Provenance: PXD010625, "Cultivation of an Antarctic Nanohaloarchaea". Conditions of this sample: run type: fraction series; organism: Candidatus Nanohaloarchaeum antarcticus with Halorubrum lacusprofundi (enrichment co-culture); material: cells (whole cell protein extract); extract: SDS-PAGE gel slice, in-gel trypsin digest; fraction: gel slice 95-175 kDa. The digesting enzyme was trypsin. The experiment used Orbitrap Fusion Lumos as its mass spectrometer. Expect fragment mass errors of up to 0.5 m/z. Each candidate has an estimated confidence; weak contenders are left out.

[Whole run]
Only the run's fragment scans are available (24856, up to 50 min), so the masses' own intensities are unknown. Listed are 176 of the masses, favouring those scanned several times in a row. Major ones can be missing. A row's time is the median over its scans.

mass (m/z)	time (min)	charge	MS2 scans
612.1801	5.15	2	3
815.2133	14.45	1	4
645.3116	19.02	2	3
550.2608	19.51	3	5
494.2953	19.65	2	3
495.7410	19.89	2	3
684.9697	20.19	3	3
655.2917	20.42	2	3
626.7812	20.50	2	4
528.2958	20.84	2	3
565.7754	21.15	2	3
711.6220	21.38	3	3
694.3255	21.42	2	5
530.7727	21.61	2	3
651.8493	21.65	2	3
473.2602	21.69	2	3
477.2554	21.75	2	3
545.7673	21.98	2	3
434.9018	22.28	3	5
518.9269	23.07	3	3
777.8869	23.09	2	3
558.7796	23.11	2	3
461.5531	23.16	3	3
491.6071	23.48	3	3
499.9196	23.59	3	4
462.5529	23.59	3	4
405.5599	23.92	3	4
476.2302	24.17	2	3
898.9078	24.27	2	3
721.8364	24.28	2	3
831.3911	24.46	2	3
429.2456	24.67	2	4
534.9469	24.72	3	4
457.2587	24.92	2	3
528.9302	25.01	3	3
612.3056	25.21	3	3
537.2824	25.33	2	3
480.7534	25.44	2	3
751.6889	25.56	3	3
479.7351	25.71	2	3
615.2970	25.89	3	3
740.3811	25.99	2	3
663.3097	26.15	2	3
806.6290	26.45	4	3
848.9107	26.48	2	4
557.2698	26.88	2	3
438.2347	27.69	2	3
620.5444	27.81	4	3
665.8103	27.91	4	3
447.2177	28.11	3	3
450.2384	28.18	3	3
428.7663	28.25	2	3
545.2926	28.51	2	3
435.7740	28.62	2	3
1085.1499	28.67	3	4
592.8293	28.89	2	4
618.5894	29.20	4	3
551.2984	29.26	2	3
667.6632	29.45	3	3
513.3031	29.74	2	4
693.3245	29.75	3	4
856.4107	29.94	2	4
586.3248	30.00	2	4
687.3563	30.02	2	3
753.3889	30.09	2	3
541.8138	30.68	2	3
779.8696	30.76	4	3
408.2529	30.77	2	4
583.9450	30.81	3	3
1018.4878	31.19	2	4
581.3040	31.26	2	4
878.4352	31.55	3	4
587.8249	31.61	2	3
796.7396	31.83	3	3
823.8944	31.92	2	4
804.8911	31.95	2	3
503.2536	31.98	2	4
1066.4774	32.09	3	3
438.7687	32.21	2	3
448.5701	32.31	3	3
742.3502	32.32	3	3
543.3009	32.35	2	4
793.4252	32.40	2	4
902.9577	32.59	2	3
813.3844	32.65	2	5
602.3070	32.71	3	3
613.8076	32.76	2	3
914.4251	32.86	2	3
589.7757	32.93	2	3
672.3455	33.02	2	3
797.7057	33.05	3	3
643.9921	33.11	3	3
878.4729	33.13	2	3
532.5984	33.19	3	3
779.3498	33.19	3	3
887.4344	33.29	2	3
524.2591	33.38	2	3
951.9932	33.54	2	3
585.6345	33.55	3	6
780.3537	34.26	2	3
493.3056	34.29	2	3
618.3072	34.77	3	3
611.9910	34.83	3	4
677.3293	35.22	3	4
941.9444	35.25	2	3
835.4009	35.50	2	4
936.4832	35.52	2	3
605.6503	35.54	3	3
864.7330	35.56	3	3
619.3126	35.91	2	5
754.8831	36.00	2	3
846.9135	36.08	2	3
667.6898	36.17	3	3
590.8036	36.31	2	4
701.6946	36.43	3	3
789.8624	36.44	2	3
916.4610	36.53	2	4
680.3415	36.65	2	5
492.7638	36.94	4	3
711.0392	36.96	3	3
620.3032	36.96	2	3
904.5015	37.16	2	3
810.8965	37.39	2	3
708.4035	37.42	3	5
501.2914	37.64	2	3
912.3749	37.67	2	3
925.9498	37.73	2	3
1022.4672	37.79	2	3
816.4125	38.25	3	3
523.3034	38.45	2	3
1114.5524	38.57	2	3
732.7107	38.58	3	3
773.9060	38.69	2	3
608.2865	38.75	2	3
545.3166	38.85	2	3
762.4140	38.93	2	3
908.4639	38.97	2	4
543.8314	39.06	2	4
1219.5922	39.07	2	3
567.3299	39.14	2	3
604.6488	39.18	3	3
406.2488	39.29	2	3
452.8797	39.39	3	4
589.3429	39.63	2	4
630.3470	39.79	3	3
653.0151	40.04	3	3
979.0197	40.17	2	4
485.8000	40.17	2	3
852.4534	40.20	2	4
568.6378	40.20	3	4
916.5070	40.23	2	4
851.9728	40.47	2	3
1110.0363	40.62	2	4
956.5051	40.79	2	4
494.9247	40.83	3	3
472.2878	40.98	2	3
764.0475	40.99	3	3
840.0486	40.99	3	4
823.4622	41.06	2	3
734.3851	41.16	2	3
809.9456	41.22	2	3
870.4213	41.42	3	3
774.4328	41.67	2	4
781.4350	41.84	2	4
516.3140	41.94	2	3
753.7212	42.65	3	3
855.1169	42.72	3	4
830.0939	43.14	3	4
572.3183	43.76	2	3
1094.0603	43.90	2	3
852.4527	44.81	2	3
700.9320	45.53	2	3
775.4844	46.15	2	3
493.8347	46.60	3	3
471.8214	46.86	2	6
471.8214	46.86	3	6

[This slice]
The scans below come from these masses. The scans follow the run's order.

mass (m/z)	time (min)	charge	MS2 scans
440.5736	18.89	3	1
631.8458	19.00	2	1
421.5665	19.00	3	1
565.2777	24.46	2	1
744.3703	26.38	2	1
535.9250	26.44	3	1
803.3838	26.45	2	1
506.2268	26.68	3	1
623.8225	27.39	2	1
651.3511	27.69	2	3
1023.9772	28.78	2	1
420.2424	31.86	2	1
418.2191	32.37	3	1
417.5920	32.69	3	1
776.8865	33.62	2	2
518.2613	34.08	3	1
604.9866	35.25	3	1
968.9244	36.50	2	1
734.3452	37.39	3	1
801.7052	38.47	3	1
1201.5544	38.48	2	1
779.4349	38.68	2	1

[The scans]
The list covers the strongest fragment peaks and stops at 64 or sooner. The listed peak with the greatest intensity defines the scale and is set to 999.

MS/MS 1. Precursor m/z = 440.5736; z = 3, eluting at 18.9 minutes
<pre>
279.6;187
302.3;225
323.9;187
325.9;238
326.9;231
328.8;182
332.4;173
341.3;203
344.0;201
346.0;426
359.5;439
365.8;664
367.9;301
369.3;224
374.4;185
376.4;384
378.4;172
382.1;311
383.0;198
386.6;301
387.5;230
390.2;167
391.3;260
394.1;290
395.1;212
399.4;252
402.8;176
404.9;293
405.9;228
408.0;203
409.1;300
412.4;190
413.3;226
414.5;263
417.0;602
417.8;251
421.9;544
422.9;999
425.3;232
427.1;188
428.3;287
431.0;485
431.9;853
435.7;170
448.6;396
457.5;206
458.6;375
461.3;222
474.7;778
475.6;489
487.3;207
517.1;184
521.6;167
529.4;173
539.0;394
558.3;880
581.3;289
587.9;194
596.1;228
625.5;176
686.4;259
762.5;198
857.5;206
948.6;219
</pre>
Best candidate: ADGKPVH[+57.0215]PGGVTK - medium
Fragment assignments:
y6++	279.6
b7++	382.1
y12+++	417.0
b9++	458.6
y5	461.3
y9++	474.7
b10++	487.3
y10++	539.0
y6	558.3
b7	762.5
y9	948.6

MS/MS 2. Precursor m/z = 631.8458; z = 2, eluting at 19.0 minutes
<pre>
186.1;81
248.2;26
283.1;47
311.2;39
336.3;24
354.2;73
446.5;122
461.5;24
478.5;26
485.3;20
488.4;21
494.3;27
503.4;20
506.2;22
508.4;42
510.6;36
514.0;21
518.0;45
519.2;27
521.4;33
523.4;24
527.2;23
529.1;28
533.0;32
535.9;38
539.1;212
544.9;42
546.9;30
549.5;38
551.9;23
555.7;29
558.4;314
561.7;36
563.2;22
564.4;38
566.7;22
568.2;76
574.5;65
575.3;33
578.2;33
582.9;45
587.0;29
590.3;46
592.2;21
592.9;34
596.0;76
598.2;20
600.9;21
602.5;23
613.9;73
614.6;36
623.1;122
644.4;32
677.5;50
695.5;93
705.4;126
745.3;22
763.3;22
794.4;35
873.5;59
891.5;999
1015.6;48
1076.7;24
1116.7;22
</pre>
Best candidate: ADGKPVHPGGVTK - high
Fragment assignments:
y2	248.2
b4-H2O	354.2
y9++	446.5
y11++	539.1
y6	558.4
p-H2O++	623.1
y7	695.5
b7	705.4
y8	794.4
y9-H2O	873.5
y9	891.5
b11	1015.6
y11	1076.7
b12	1116.7

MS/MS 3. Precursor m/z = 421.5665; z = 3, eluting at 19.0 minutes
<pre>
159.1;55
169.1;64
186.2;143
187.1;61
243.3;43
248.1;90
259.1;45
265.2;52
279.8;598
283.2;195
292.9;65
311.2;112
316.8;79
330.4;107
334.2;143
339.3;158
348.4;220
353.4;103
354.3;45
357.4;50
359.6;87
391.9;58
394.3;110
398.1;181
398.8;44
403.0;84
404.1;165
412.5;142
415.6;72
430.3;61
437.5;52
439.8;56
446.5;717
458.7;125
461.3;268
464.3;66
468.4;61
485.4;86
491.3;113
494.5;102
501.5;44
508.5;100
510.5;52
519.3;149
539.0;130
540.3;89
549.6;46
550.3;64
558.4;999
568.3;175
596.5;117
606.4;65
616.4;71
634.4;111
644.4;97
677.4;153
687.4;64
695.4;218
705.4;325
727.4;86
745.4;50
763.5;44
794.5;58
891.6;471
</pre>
Same neutral mass as scan 2, at another charge and at about the same time. Recurring here: scan 2's b7, y2, y6, y7, y8, y9, y9++ and y11++.
Best candidate: ADGKPVHPGGVTK - high
Fragment assignments:
a2	159.1
b2-H2O	169.1
y2	248.1
y6++	279.8
y7-H2O++ or b11+++	339.3
y7++	348.4
b7++	353.4
y11+++	359.6
y8++ or y12+++	398.1
b9++	430.3
y9++	446.5
b10++	458.7
y5	461.3
b11++	508.5
y10++	510.5
y11++	539.0
y6	558.4
b6	568.3
y12++	596.5
y7-H2O or a7	677.4
b7-H2O	687.4
y7	695.4
b7	705.4
y8	794.5
y9	891.6

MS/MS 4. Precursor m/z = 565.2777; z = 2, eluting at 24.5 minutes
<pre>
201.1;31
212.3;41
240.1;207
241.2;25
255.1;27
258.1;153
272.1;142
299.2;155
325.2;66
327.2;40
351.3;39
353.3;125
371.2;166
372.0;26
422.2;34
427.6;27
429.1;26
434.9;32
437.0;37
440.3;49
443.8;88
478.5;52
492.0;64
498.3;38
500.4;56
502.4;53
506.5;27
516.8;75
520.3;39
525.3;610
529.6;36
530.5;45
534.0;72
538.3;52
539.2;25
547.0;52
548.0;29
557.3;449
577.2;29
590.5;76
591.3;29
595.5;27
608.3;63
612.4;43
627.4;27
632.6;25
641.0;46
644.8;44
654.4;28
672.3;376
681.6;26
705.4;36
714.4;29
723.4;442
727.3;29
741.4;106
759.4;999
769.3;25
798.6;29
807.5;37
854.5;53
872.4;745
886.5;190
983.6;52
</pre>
Best candidate: EQLSDGEVPR - high
Fragment assignments:
b2-H2O	240.1
y2-NH3	255.1
b2	258.1
y2	272.1
y3-H2O or b3-H2O	353.3
b3 or y3	371.2
b4-H2O	440.3
y4	500.4
y5	557.3
b6-H2O	612.4
y6	672.3
b7-H2O or y7-H2O	741.4
y7	759.4
y8-H2O	854.5
y8	872.4
y9-NH3	983.6

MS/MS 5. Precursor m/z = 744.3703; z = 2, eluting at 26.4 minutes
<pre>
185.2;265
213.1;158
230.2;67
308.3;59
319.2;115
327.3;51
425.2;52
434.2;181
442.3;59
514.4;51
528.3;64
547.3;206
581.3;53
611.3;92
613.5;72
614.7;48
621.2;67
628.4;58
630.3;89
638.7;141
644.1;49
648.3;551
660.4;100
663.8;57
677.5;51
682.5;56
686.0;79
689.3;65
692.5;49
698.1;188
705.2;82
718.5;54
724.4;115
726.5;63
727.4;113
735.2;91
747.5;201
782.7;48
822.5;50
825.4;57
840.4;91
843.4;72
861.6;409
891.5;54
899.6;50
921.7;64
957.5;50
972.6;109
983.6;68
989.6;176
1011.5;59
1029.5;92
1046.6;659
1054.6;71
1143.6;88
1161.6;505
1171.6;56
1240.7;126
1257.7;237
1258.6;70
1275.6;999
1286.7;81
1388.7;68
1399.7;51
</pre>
Best candidate: VLNDGQNVTLDGDK - high
Fragment assignments:
a2	185.2
b2	213.1
y3	319.2
b3	327.3
b4-NH3	425.2
y4	434.2
b4	442.3
y5	547.3
y11++	581.3
y6-H2O	630.3
y12++	638.7
y6	648.3
b7-NH3	724.4
p-H2O++	735.2
y7	747.5
b8-H2O	822.5
b8	840.4
y8-H2O	843.4
y8	861.6
y9-NH3	972.6
y9	989.6
y10-NH3	1029.5
y10	1046.6
b10	1054.6
y11-H2O	1143.6
y11	1161.6
y12-H2O	1257.7
y12	1275.6
y13	1388.7

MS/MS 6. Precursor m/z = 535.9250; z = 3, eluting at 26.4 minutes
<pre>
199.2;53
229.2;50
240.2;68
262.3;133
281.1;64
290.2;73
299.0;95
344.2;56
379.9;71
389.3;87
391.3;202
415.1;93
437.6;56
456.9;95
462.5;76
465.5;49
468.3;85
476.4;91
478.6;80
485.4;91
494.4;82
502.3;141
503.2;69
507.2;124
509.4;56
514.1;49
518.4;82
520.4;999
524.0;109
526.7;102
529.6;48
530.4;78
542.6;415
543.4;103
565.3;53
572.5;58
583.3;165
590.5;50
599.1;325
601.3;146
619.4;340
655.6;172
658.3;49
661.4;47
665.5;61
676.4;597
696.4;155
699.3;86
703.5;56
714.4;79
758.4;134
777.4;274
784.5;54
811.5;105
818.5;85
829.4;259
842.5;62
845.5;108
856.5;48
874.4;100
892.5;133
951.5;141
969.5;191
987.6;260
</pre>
Best candidate: EKLDDLDTGVEESR - high
Fragment assignments:
b2-H2O	240.2
y2	262.3
y7++	389.3
y3	391.3
b8-H2O++	456.9
b4-H2O	468.3
b9-H2O++	485.4
b9++ or y9-H2O++	494.4
y4-H2O	502.3
y4	520.4
b5-H2O	583.3
b5	601.3
y5	619.4
y6	676.4
b6-H2O	696.4
b6	714.4
y7	777.4
b7	829.4
y8-H2O	874.4
y8	892.5
b9-H2O	969.5
b9	987.6

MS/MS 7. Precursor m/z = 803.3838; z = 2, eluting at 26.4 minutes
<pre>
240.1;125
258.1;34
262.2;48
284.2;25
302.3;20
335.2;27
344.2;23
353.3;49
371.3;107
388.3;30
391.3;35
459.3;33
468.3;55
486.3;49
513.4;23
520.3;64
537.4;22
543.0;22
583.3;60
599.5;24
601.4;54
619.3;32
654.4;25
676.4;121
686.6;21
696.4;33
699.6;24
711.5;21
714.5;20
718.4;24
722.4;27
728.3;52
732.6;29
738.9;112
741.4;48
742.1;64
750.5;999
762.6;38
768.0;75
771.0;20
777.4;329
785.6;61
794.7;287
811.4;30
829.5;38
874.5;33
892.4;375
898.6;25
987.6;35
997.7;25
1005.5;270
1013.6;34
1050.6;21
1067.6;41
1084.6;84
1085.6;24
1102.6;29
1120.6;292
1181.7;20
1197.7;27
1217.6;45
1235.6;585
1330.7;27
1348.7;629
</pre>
Same neutral mass as scan 6, at another charge and at about the same time. The peaks in common include scan 6's b7, y2, y3, y4, y5, y6, y7 and y8.
Best candidate: EKLDDLDTGVEESR - high
Fragment assignments:
b2-H2O	240.1
b2	258.1
y2	262.2
b3-H2O	353.3
b3	371.3
y3	391.3
b4-H2O	468.3
b4	486.3
y4	520.3
b5-H2O	583.3
y5	619.3
y6	676.4
b6-H2O	696.4
b6	714.5
y13++	738.9
y7	777.4
p-H2O++	794.7
b7-H2O	811.4
b7	829.5
y8-H2O	874.5
y8	892.4
y9	1005.5
y10-H2O	1102.6
y10	1120.6
b11-H2O	1197.7
y11-H2O	1217.6
y11	1235.6
y12-H2O	1330.7
y12	1348.7

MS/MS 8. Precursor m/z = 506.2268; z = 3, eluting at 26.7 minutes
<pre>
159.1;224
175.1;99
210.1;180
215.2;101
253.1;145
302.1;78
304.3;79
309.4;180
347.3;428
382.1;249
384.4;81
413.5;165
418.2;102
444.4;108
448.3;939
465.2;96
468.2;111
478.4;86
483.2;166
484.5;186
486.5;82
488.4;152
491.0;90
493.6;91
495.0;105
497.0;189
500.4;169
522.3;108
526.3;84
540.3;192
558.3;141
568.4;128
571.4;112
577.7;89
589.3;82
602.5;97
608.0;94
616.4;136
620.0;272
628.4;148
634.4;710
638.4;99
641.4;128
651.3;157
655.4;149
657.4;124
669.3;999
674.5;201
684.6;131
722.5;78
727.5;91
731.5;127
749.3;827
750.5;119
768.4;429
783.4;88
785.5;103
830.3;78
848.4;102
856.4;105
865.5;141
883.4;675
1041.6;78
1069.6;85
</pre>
Best candidate: DHETGEVDWTATR - high
Fragment assignments:
imm. W	159.1
y1	175.1
b2	253.1
y3	347.3
b3	382.1
y4	448.3
b4-H2O	465.2
y12+++	468.2
b4	483.2
p-H2O+++	500.4
b5-H2O	522.3
b9-H2O++	526.3
b5	540.3
y10++	568.4
y5-H2O	616.4
y5	634.4
b6	669.3
y6	749.3
y6 isotope	750.5
b7	768.4
y7-H2O	830.3
y7	848.4
b8	883.4
b9	1069.6

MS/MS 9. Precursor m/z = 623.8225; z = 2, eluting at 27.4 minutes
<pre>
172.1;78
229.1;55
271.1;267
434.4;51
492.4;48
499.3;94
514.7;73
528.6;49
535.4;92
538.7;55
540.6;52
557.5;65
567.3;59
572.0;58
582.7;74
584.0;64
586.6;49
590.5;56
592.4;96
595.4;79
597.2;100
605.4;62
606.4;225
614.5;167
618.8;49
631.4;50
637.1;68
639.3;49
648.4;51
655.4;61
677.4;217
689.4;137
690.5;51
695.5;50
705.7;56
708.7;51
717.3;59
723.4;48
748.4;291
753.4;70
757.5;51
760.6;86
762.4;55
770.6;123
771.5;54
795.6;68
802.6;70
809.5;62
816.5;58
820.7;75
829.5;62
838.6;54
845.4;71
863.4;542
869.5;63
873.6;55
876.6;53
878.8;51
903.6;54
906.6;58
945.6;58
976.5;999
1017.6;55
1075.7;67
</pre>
Best candidate: NGVLDAAATASTR - high
Fragment assignments:
b2	172.1
b3	271.1
y4	434.4
b5	499.3
y5	535.4
y6	606.4
y7	677.4
y8	748.4
y9-H2O	845.4
y9	863.4
y10	976.5
y11	1075.7

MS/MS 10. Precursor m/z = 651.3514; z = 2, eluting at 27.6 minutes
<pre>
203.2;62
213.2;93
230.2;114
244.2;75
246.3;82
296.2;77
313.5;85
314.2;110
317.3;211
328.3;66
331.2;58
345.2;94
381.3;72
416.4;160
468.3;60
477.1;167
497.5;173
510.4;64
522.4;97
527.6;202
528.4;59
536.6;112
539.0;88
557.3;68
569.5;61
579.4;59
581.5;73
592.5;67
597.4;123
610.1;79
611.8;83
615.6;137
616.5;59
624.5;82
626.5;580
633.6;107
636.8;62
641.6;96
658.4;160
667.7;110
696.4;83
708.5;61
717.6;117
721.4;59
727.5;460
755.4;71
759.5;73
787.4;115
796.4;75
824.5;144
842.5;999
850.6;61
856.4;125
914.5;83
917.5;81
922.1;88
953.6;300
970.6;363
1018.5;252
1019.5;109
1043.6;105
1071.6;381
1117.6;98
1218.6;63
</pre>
Best candidate: ETTQDTPIVAVK - high
Fragment assignments:
a2	203.2
b2-H2O	213.2
y2	246.3
y3	317.3
y4	416.4
y10++	536.6
b5-H2O	557.3
y6	626.5
b6-H2O	658.4
y7	727.5
b7-H2O	755.4
y8-H2O	824.5
y8	842.5
y9-NH3	953.6
y9	970.6
y10	1071.6

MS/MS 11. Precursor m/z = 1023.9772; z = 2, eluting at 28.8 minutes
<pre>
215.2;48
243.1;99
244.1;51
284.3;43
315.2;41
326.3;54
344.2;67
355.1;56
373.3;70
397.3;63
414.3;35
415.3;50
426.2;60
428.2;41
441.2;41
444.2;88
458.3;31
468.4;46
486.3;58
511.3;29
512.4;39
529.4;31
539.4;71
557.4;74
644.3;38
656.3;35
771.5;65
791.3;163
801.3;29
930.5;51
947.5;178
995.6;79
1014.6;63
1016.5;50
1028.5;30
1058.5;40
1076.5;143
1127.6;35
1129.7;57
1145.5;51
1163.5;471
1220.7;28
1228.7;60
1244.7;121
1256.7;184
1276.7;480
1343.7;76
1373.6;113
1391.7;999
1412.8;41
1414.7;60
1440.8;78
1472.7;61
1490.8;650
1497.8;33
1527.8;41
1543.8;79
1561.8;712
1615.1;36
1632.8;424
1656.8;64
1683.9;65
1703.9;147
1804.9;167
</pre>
Best candidate: IETAAAVDLSERPSGGETDE - high
Fragment assignments:
a2	215.2
b2	243.1
b3-H2O	326.3
b3	344.2
b4-H2O	397.3
b4	415.3
a5	458.3
b5-H2O	468.4
b5	486.3
a6	529.4
b6-H2O	539.4
b6	557.4
b7	656.3
b8	771.5
y8	791.3
y9-NH3	930.5
y9	947.5
y10-H2O	1058.5
y10	1076.5
y11-H2O	1145.5
y11	1163.5
a12	1228.7
b12	1256.7
y12	1276.7
y13-H2O	1373.6
y13	1391.7
a14	1412.8
b14	1440.8
y14-H2O	1472.7
y14	1490.8
b15	1497.8
y15-H2O	1543.8
y15	1561.8
y16	1632.8
b17	1683.9
y17	1703.9
y18	1804.9

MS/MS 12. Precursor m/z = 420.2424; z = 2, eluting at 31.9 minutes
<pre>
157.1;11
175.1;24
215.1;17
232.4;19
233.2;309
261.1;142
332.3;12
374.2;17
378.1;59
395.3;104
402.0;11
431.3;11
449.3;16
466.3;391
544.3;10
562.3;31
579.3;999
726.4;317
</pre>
Best candidate: LFLAYGR - high
Fragment assignments:
y1-H2O	157.1
y1	175.1
a2	233.2
b2	261.1
b3	374.2
y3-NH3	378.1
y3	395.3
y4	466.3
y5-NH3	562.3
y5	579.3
y6	726.4

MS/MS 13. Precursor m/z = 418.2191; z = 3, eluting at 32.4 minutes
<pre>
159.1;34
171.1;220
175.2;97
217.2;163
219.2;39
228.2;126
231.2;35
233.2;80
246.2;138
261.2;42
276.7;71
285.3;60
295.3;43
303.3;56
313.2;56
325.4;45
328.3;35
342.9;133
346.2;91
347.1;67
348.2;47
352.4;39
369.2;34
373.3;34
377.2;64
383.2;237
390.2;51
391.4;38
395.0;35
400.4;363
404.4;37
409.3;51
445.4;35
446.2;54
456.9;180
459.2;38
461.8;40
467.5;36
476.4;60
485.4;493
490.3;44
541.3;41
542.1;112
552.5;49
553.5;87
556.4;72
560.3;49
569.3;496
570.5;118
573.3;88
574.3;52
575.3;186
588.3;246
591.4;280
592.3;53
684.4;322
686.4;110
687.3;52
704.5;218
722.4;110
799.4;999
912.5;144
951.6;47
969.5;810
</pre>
Best candidate: IGLGLDDWHAR - high
Fragment assignments:
imm. W	159.1
b2	171.1
y1	175.2
y2	246.2
y5++ or b7++	342.9
y3	383.2
y6++	400.4
y7++	456.9
y8++	485.4
y9++	542.1
y4	569.3
y5 or b7	684.4
y6	799.4
y7	912.5
y8	969.5

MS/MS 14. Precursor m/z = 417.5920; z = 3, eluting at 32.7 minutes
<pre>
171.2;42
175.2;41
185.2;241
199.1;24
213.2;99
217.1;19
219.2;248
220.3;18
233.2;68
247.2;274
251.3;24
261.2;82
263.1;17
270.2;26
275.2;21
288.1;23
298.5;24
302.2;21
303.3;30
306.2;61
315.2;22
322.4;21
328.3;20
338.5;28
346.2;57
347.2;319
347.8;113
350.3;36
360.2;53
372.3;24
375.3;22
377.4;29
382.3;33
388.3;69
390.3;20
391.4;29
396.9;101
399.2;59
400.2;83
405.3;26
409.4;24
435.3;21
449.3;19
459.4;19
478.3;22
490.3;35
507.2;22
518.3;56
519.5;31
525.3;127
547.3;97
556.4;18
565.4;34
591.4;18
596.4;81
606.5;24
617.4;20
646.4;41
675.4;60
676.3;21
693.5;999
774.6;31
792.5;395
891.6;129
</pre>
Best candidate: VLFVVPAHLQK - high
Fragment assignments:
a2	185.2
b2	213.2
y2	275.2
y6++ or y9+++	347.2
b3	360.2
y3	388.3
y7++	396.9
b4	459.4
y4	525.3
y5	596.4
y6	693.5
y7	792.5
y8	891.6

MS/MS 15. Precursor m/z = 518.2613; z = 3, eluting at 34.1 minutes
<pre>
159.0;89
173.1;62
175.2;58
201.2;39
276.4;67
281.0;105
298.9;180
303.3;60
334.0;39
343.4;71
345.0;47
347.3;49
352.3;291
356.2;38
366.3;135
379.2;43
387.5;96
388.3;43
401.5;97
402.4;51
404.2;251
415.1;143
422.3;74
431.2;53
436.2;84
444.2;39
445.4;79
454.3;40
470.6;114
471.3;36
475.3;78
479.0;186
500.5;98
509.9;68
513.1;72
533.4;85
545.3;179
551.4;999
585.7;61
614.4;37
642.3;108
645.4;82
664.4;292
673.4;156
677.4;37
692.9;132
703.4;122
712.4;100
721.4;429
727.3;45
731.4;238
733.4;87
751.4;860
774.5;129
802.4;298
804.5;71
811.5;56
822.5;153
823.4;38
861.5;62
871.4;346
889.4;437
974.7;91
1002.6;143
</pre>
Best candidate: VREC[+57.0215]WASLFTQR - high
Fragment assignments:
imm. W	159.0
y1	175.2
y4++	276.4
y2	303.3
b5++	366.3
y3	404.2
b7-H2O++	436.2
b7++	445.4
b4	545.3
y4	551.4
y5	664.4
y11++	727.3
b5	731.4
y6	751.4
b6	802.4
y7-H2O	804.5
y7	822.5
y7 isotope	823.4
b7-H2O	871.4
b7	889.4
b8	1002.6

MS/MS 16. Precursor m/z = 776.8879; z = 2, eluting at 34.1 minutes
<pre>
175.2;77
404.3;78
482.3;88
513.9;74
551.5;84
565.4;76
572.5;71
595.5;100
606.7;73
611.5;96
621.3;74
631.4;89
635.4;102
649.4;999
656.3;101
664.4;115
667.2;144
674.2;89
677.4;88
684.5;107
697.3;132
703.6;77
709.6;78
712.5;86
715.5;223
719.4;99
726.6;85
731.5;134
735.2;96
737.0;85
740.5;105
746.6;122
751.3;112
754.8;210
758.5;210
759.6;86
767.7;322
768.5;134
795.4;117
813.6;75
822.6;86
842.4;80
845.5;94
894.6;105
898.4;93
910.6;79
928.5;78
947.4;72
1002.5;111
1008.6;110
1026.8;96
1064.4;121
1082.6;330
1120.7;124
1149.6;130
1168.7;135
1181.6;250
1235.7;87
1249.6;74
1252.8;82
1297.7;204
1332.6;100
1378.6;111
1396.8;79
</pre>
The same neutral mass as scan 15, in a different charge state and at about the same time. Recurring here: that scan's b5, b8, y1, y3, y4, y5, y6 and y7.
Best candidate: VREC[+57.0215]WASLFTQR - high
Fragment assignments:
y1	175.2
y3	404.3
y4	551.5
y10++	649.4
y5	664.4
a5	703.6
b5	731.5
y6	751.3
p-H2O++	767.7
y7	822.6
b8	1002.5
y8	1008.6
b9	1149.6
y9	1168.7
y10	1297.7
b11	1378.6

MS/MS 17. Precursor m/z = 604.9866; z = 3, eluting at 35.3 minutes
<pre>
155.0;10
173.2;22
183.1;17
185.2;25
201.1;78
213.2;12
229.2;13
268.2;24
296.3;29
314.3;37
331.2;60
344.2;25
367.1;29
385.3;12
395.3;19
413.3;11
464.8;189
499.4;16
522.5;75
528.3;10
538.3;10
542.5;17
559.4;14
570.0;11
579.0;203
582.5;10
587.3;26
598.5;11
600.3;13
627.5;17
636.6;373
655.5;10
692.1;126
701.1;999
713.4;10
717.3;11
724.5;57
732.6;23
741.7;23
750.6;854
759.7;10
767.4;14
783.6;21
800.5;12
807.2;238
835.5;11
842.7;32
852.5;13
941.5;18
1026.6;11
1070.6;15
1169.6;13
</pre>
Best candidate: EAIVEDLDGAGALLDRR - high
Fragment assignments:
a2	173.2
b2	201.1
b3-H2O	296.3
y2	331.2
y9++	464.8
y10++	522.5
y11++	579.0
y12++	636.6
y13-H2O++	692.1
y13++	701.1
y14++	750.6
y15++	807.2
y16++	842.7

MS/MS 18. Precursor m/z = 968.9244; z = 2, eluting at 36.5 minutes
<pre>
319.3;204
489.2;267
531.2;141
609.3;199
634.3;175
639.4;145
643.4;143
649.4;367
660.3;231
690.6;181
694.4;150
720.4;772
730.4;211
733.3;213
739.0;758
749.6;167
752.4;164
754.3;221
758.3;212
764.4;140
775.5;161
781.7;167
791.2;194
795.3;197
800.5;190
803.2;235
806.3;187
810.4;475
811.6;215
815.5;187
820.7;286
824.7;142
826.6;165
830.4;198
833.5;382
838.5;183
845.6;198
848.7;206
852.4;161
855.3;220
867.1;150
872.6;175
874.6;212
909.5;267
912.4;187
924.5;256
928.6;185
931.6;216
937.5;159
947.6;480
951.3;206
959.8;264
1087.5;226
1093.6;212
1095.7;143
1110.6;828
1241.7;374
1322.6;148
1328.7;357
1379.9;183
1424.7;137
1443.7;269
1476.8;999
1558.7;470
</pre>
Best candidate: SSGFDDSMYNIAC[+57.0215]GLATK - high
Fragment assignments:
y3	319.3
y5	489.2
b6	609.3
y6	649.4
y7	720.4
y8-H2O	815.5
y8	833.5
y9	947.6
b10-NH3	1087.5
y10-NH3	1093.6
y10	1110.6
y11	1241.7
y12	1328.7
y13	1443.7
y14	1558.7

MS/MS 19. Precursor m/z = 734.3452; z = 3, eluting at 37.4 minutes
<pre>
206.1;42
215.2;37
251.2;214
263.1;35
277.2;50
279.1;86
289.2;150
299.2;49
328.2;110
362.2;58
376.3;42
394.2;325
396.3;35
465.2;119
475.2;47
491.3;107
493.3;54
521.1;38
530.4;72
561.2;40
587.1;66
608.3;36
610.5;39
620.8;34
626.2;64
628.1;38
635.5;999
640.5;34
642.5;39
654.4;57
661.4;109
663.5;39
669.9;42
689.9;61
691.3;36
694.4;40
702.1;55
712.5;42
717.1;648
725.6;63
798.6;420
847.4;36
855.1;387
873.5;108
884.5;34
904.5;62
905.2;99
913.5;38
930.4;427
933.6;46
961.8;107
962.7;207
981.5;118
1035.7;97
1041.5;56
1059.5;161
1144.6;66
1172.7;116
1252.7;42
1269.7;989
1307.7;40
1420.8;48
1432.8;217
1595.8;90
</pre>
Best candidate: MFDVLYYPLEGPDKEDNR - high
Fragment assignments:
a2	251.2
b2	279.1
y2	289.2
b3-H2O	376.3
b3	394.2
a4	465.2
b4-H2O	475.2
b4	493.3
y9++	530.4
y10++	587.1
y11++	635.5
y5	661.4
y12++	717.1
y13++	798.6
y14++	855.1
y7	873.5
y8-NH3	913.5
y8	930.4
y16++	961.8
y17++	1035.7
y9-H2O	1041.5
y9	1059.5
y10	1172.7
y11-NH3	1252.7
y11	1269.7
y12	1432.8
y13	1595.8

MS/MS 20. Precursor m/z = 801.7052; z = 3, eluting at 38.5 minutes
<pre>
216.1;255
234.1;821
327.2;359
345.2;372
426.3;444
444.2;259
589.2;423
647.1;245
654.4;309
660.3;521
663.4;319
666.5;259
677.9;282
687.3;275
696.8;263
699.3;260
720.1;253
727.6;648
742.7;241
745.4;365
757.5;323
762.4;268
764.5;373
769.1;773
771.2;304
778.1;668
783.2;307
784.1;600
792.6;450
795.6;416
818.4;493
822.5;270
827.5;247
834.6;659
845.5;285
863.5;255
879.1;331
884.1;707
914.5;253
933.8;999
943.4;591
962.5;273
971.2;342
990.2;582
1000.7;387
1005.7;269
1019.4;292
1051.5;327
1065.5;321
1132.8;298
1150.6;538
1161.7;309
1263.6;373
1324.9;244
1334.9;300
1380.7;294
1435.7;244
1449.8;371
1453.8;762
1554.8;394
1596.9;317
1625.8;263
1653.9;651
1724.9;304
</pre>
Best candidate: TGGEFDALVDRYETVATDVETN as its M+1 isotope - high
Fragment assignments:
b3	216.1
y2	234.1
b4-H2O	327.2
b4	345.2
y4-H2O	444.2
b6-H2O	589.2
b7-H2O or y6-H2O	660.3
y12++	699.3
b13++	727.6
b14-H2O++	769.1
b14++	778.1
p-H2O+++	795.6
b15-H2O++	818.4
b15++	827.5
b18++	971.2
b10	1005.7
b11	1161.7
y12-NH3	1380.7
b13-H2O	1435.7
b13	1453.8
b14	1554.8
a15	1625.8
b15	1653.9
y15	1724.9

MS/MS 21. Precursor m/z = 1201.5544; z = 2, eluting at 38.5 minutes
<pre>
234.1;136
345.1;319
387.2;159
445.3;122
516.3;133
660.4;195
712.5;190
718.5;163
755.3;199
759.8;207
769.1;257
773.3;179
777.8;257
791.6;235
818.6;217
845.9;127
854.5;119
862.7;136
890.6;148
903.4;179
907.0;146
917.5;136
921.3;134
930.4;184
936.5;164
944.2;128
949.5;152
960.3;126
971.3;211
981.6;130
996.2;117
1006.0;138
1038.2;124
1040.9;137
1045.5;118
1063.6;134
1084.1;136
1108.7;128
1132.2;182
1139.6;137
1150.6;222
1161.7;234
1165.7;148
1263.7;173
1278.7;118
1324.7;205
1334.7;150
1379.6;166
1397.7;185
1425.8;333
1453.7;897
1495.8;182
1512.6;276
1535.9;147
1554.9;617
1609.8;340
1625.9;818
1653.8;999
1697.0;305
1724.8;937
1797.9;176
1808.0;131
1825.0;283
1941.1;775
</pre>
Best candidate: TGGEFDALVDRYETVATDVETN - high
Fragment assignments:
y2	234.1
b4	345.1
y4-NH3	445.3
b7-H2O or y6-H2O	660.4
b8-H2O	773.3
b8	791.6
b9	890.6
y9	949.5
b11	1161.7
b12	1324.7
y12-H2O	1379.6
y12	1397.7
b13	1453.7
y13-NH3	1495.8
y13	1512.6
b14	1554.9
b15	1653.8
y15	1724.8
b17-H2O	1808.0
b18	1941.1

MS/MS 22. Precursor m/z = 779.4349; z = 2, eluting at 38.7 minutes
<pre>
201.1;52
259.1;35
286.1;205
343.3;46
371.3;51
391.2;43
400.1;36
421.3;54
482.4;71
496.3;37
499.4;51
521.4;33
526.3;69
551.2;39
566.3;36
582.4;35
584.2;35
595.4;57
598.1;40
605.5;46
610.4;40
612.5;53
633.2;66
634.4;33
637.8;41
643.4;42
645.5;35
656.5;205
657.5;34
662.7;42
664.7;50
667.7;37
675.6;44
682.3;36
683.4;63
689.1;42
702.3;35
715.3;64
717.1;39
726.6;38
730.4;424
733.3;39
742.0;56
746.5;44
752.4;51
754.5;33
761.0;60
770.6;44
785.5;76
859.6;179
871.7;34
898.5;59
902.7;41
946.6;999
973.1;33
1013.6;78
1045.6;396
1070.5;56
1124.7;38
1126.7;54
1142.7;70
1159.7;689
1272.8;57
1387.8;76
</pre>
Best candidate: GIDINVSEPIVVFR - high
Fragment assignments:
b3	286.1
a4	371.3
y3	421.3
b5-NH3	496.3
b6-NH3	595.4
b6	612.5
b7-NH3	682.3
y6	730.4
y7	859.6
y8	946.6
y9	1045.6
y10-NH3	1142.7
y10	1159.7
y11	1272.8
y12	1387.8

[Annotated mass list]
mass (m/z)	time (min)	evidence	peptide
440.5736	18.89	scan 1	ADGKPVH[+57.0215]PGGVTK (uncertain)
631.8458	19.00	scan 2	ADGKPVHPGGVTK
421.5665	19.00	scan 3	ADGKPVHPGGVTK
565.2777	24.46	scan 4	EQLSDGEVPR
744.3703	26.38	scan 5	VLNDGQNVTLDGDK
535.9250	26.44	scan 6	EKLDDLDTGVEESR
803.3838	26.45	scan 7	EKLDDLDTGVEESR
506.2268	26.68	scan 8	DHETGEVDWTATR
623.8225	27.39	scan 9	NGVLDAAATASTR
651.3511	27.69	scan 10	ETTQDTPIVAVK
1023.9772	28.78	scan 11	IETAAAVDLSERPSGGETDE
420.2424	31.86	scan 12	LFLAYGR
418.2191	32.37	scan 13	IGLGLDDWHAR
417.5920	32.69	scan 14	VLFVVPAHLQK
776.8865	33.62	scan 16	VREC[+57.0215]WASLFTQR
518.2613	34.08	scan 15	VREC[+57.0215]WASLFTQR
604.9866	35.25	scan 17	EAIVEDLDGAGALLDRR
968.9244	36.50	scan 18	SSGFDDSMYNIAC[+57.0215]GLATK
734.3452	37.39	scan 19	MFDVLYYPLEGPDKEDNR
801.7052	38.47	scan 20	TGGEFDALVDRYETVATDVETN as its M+1 isotope
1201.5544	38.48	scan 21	TGGEFDALVDRYETVATDVETN
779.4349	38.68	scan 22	GIDINVSEPIVVFR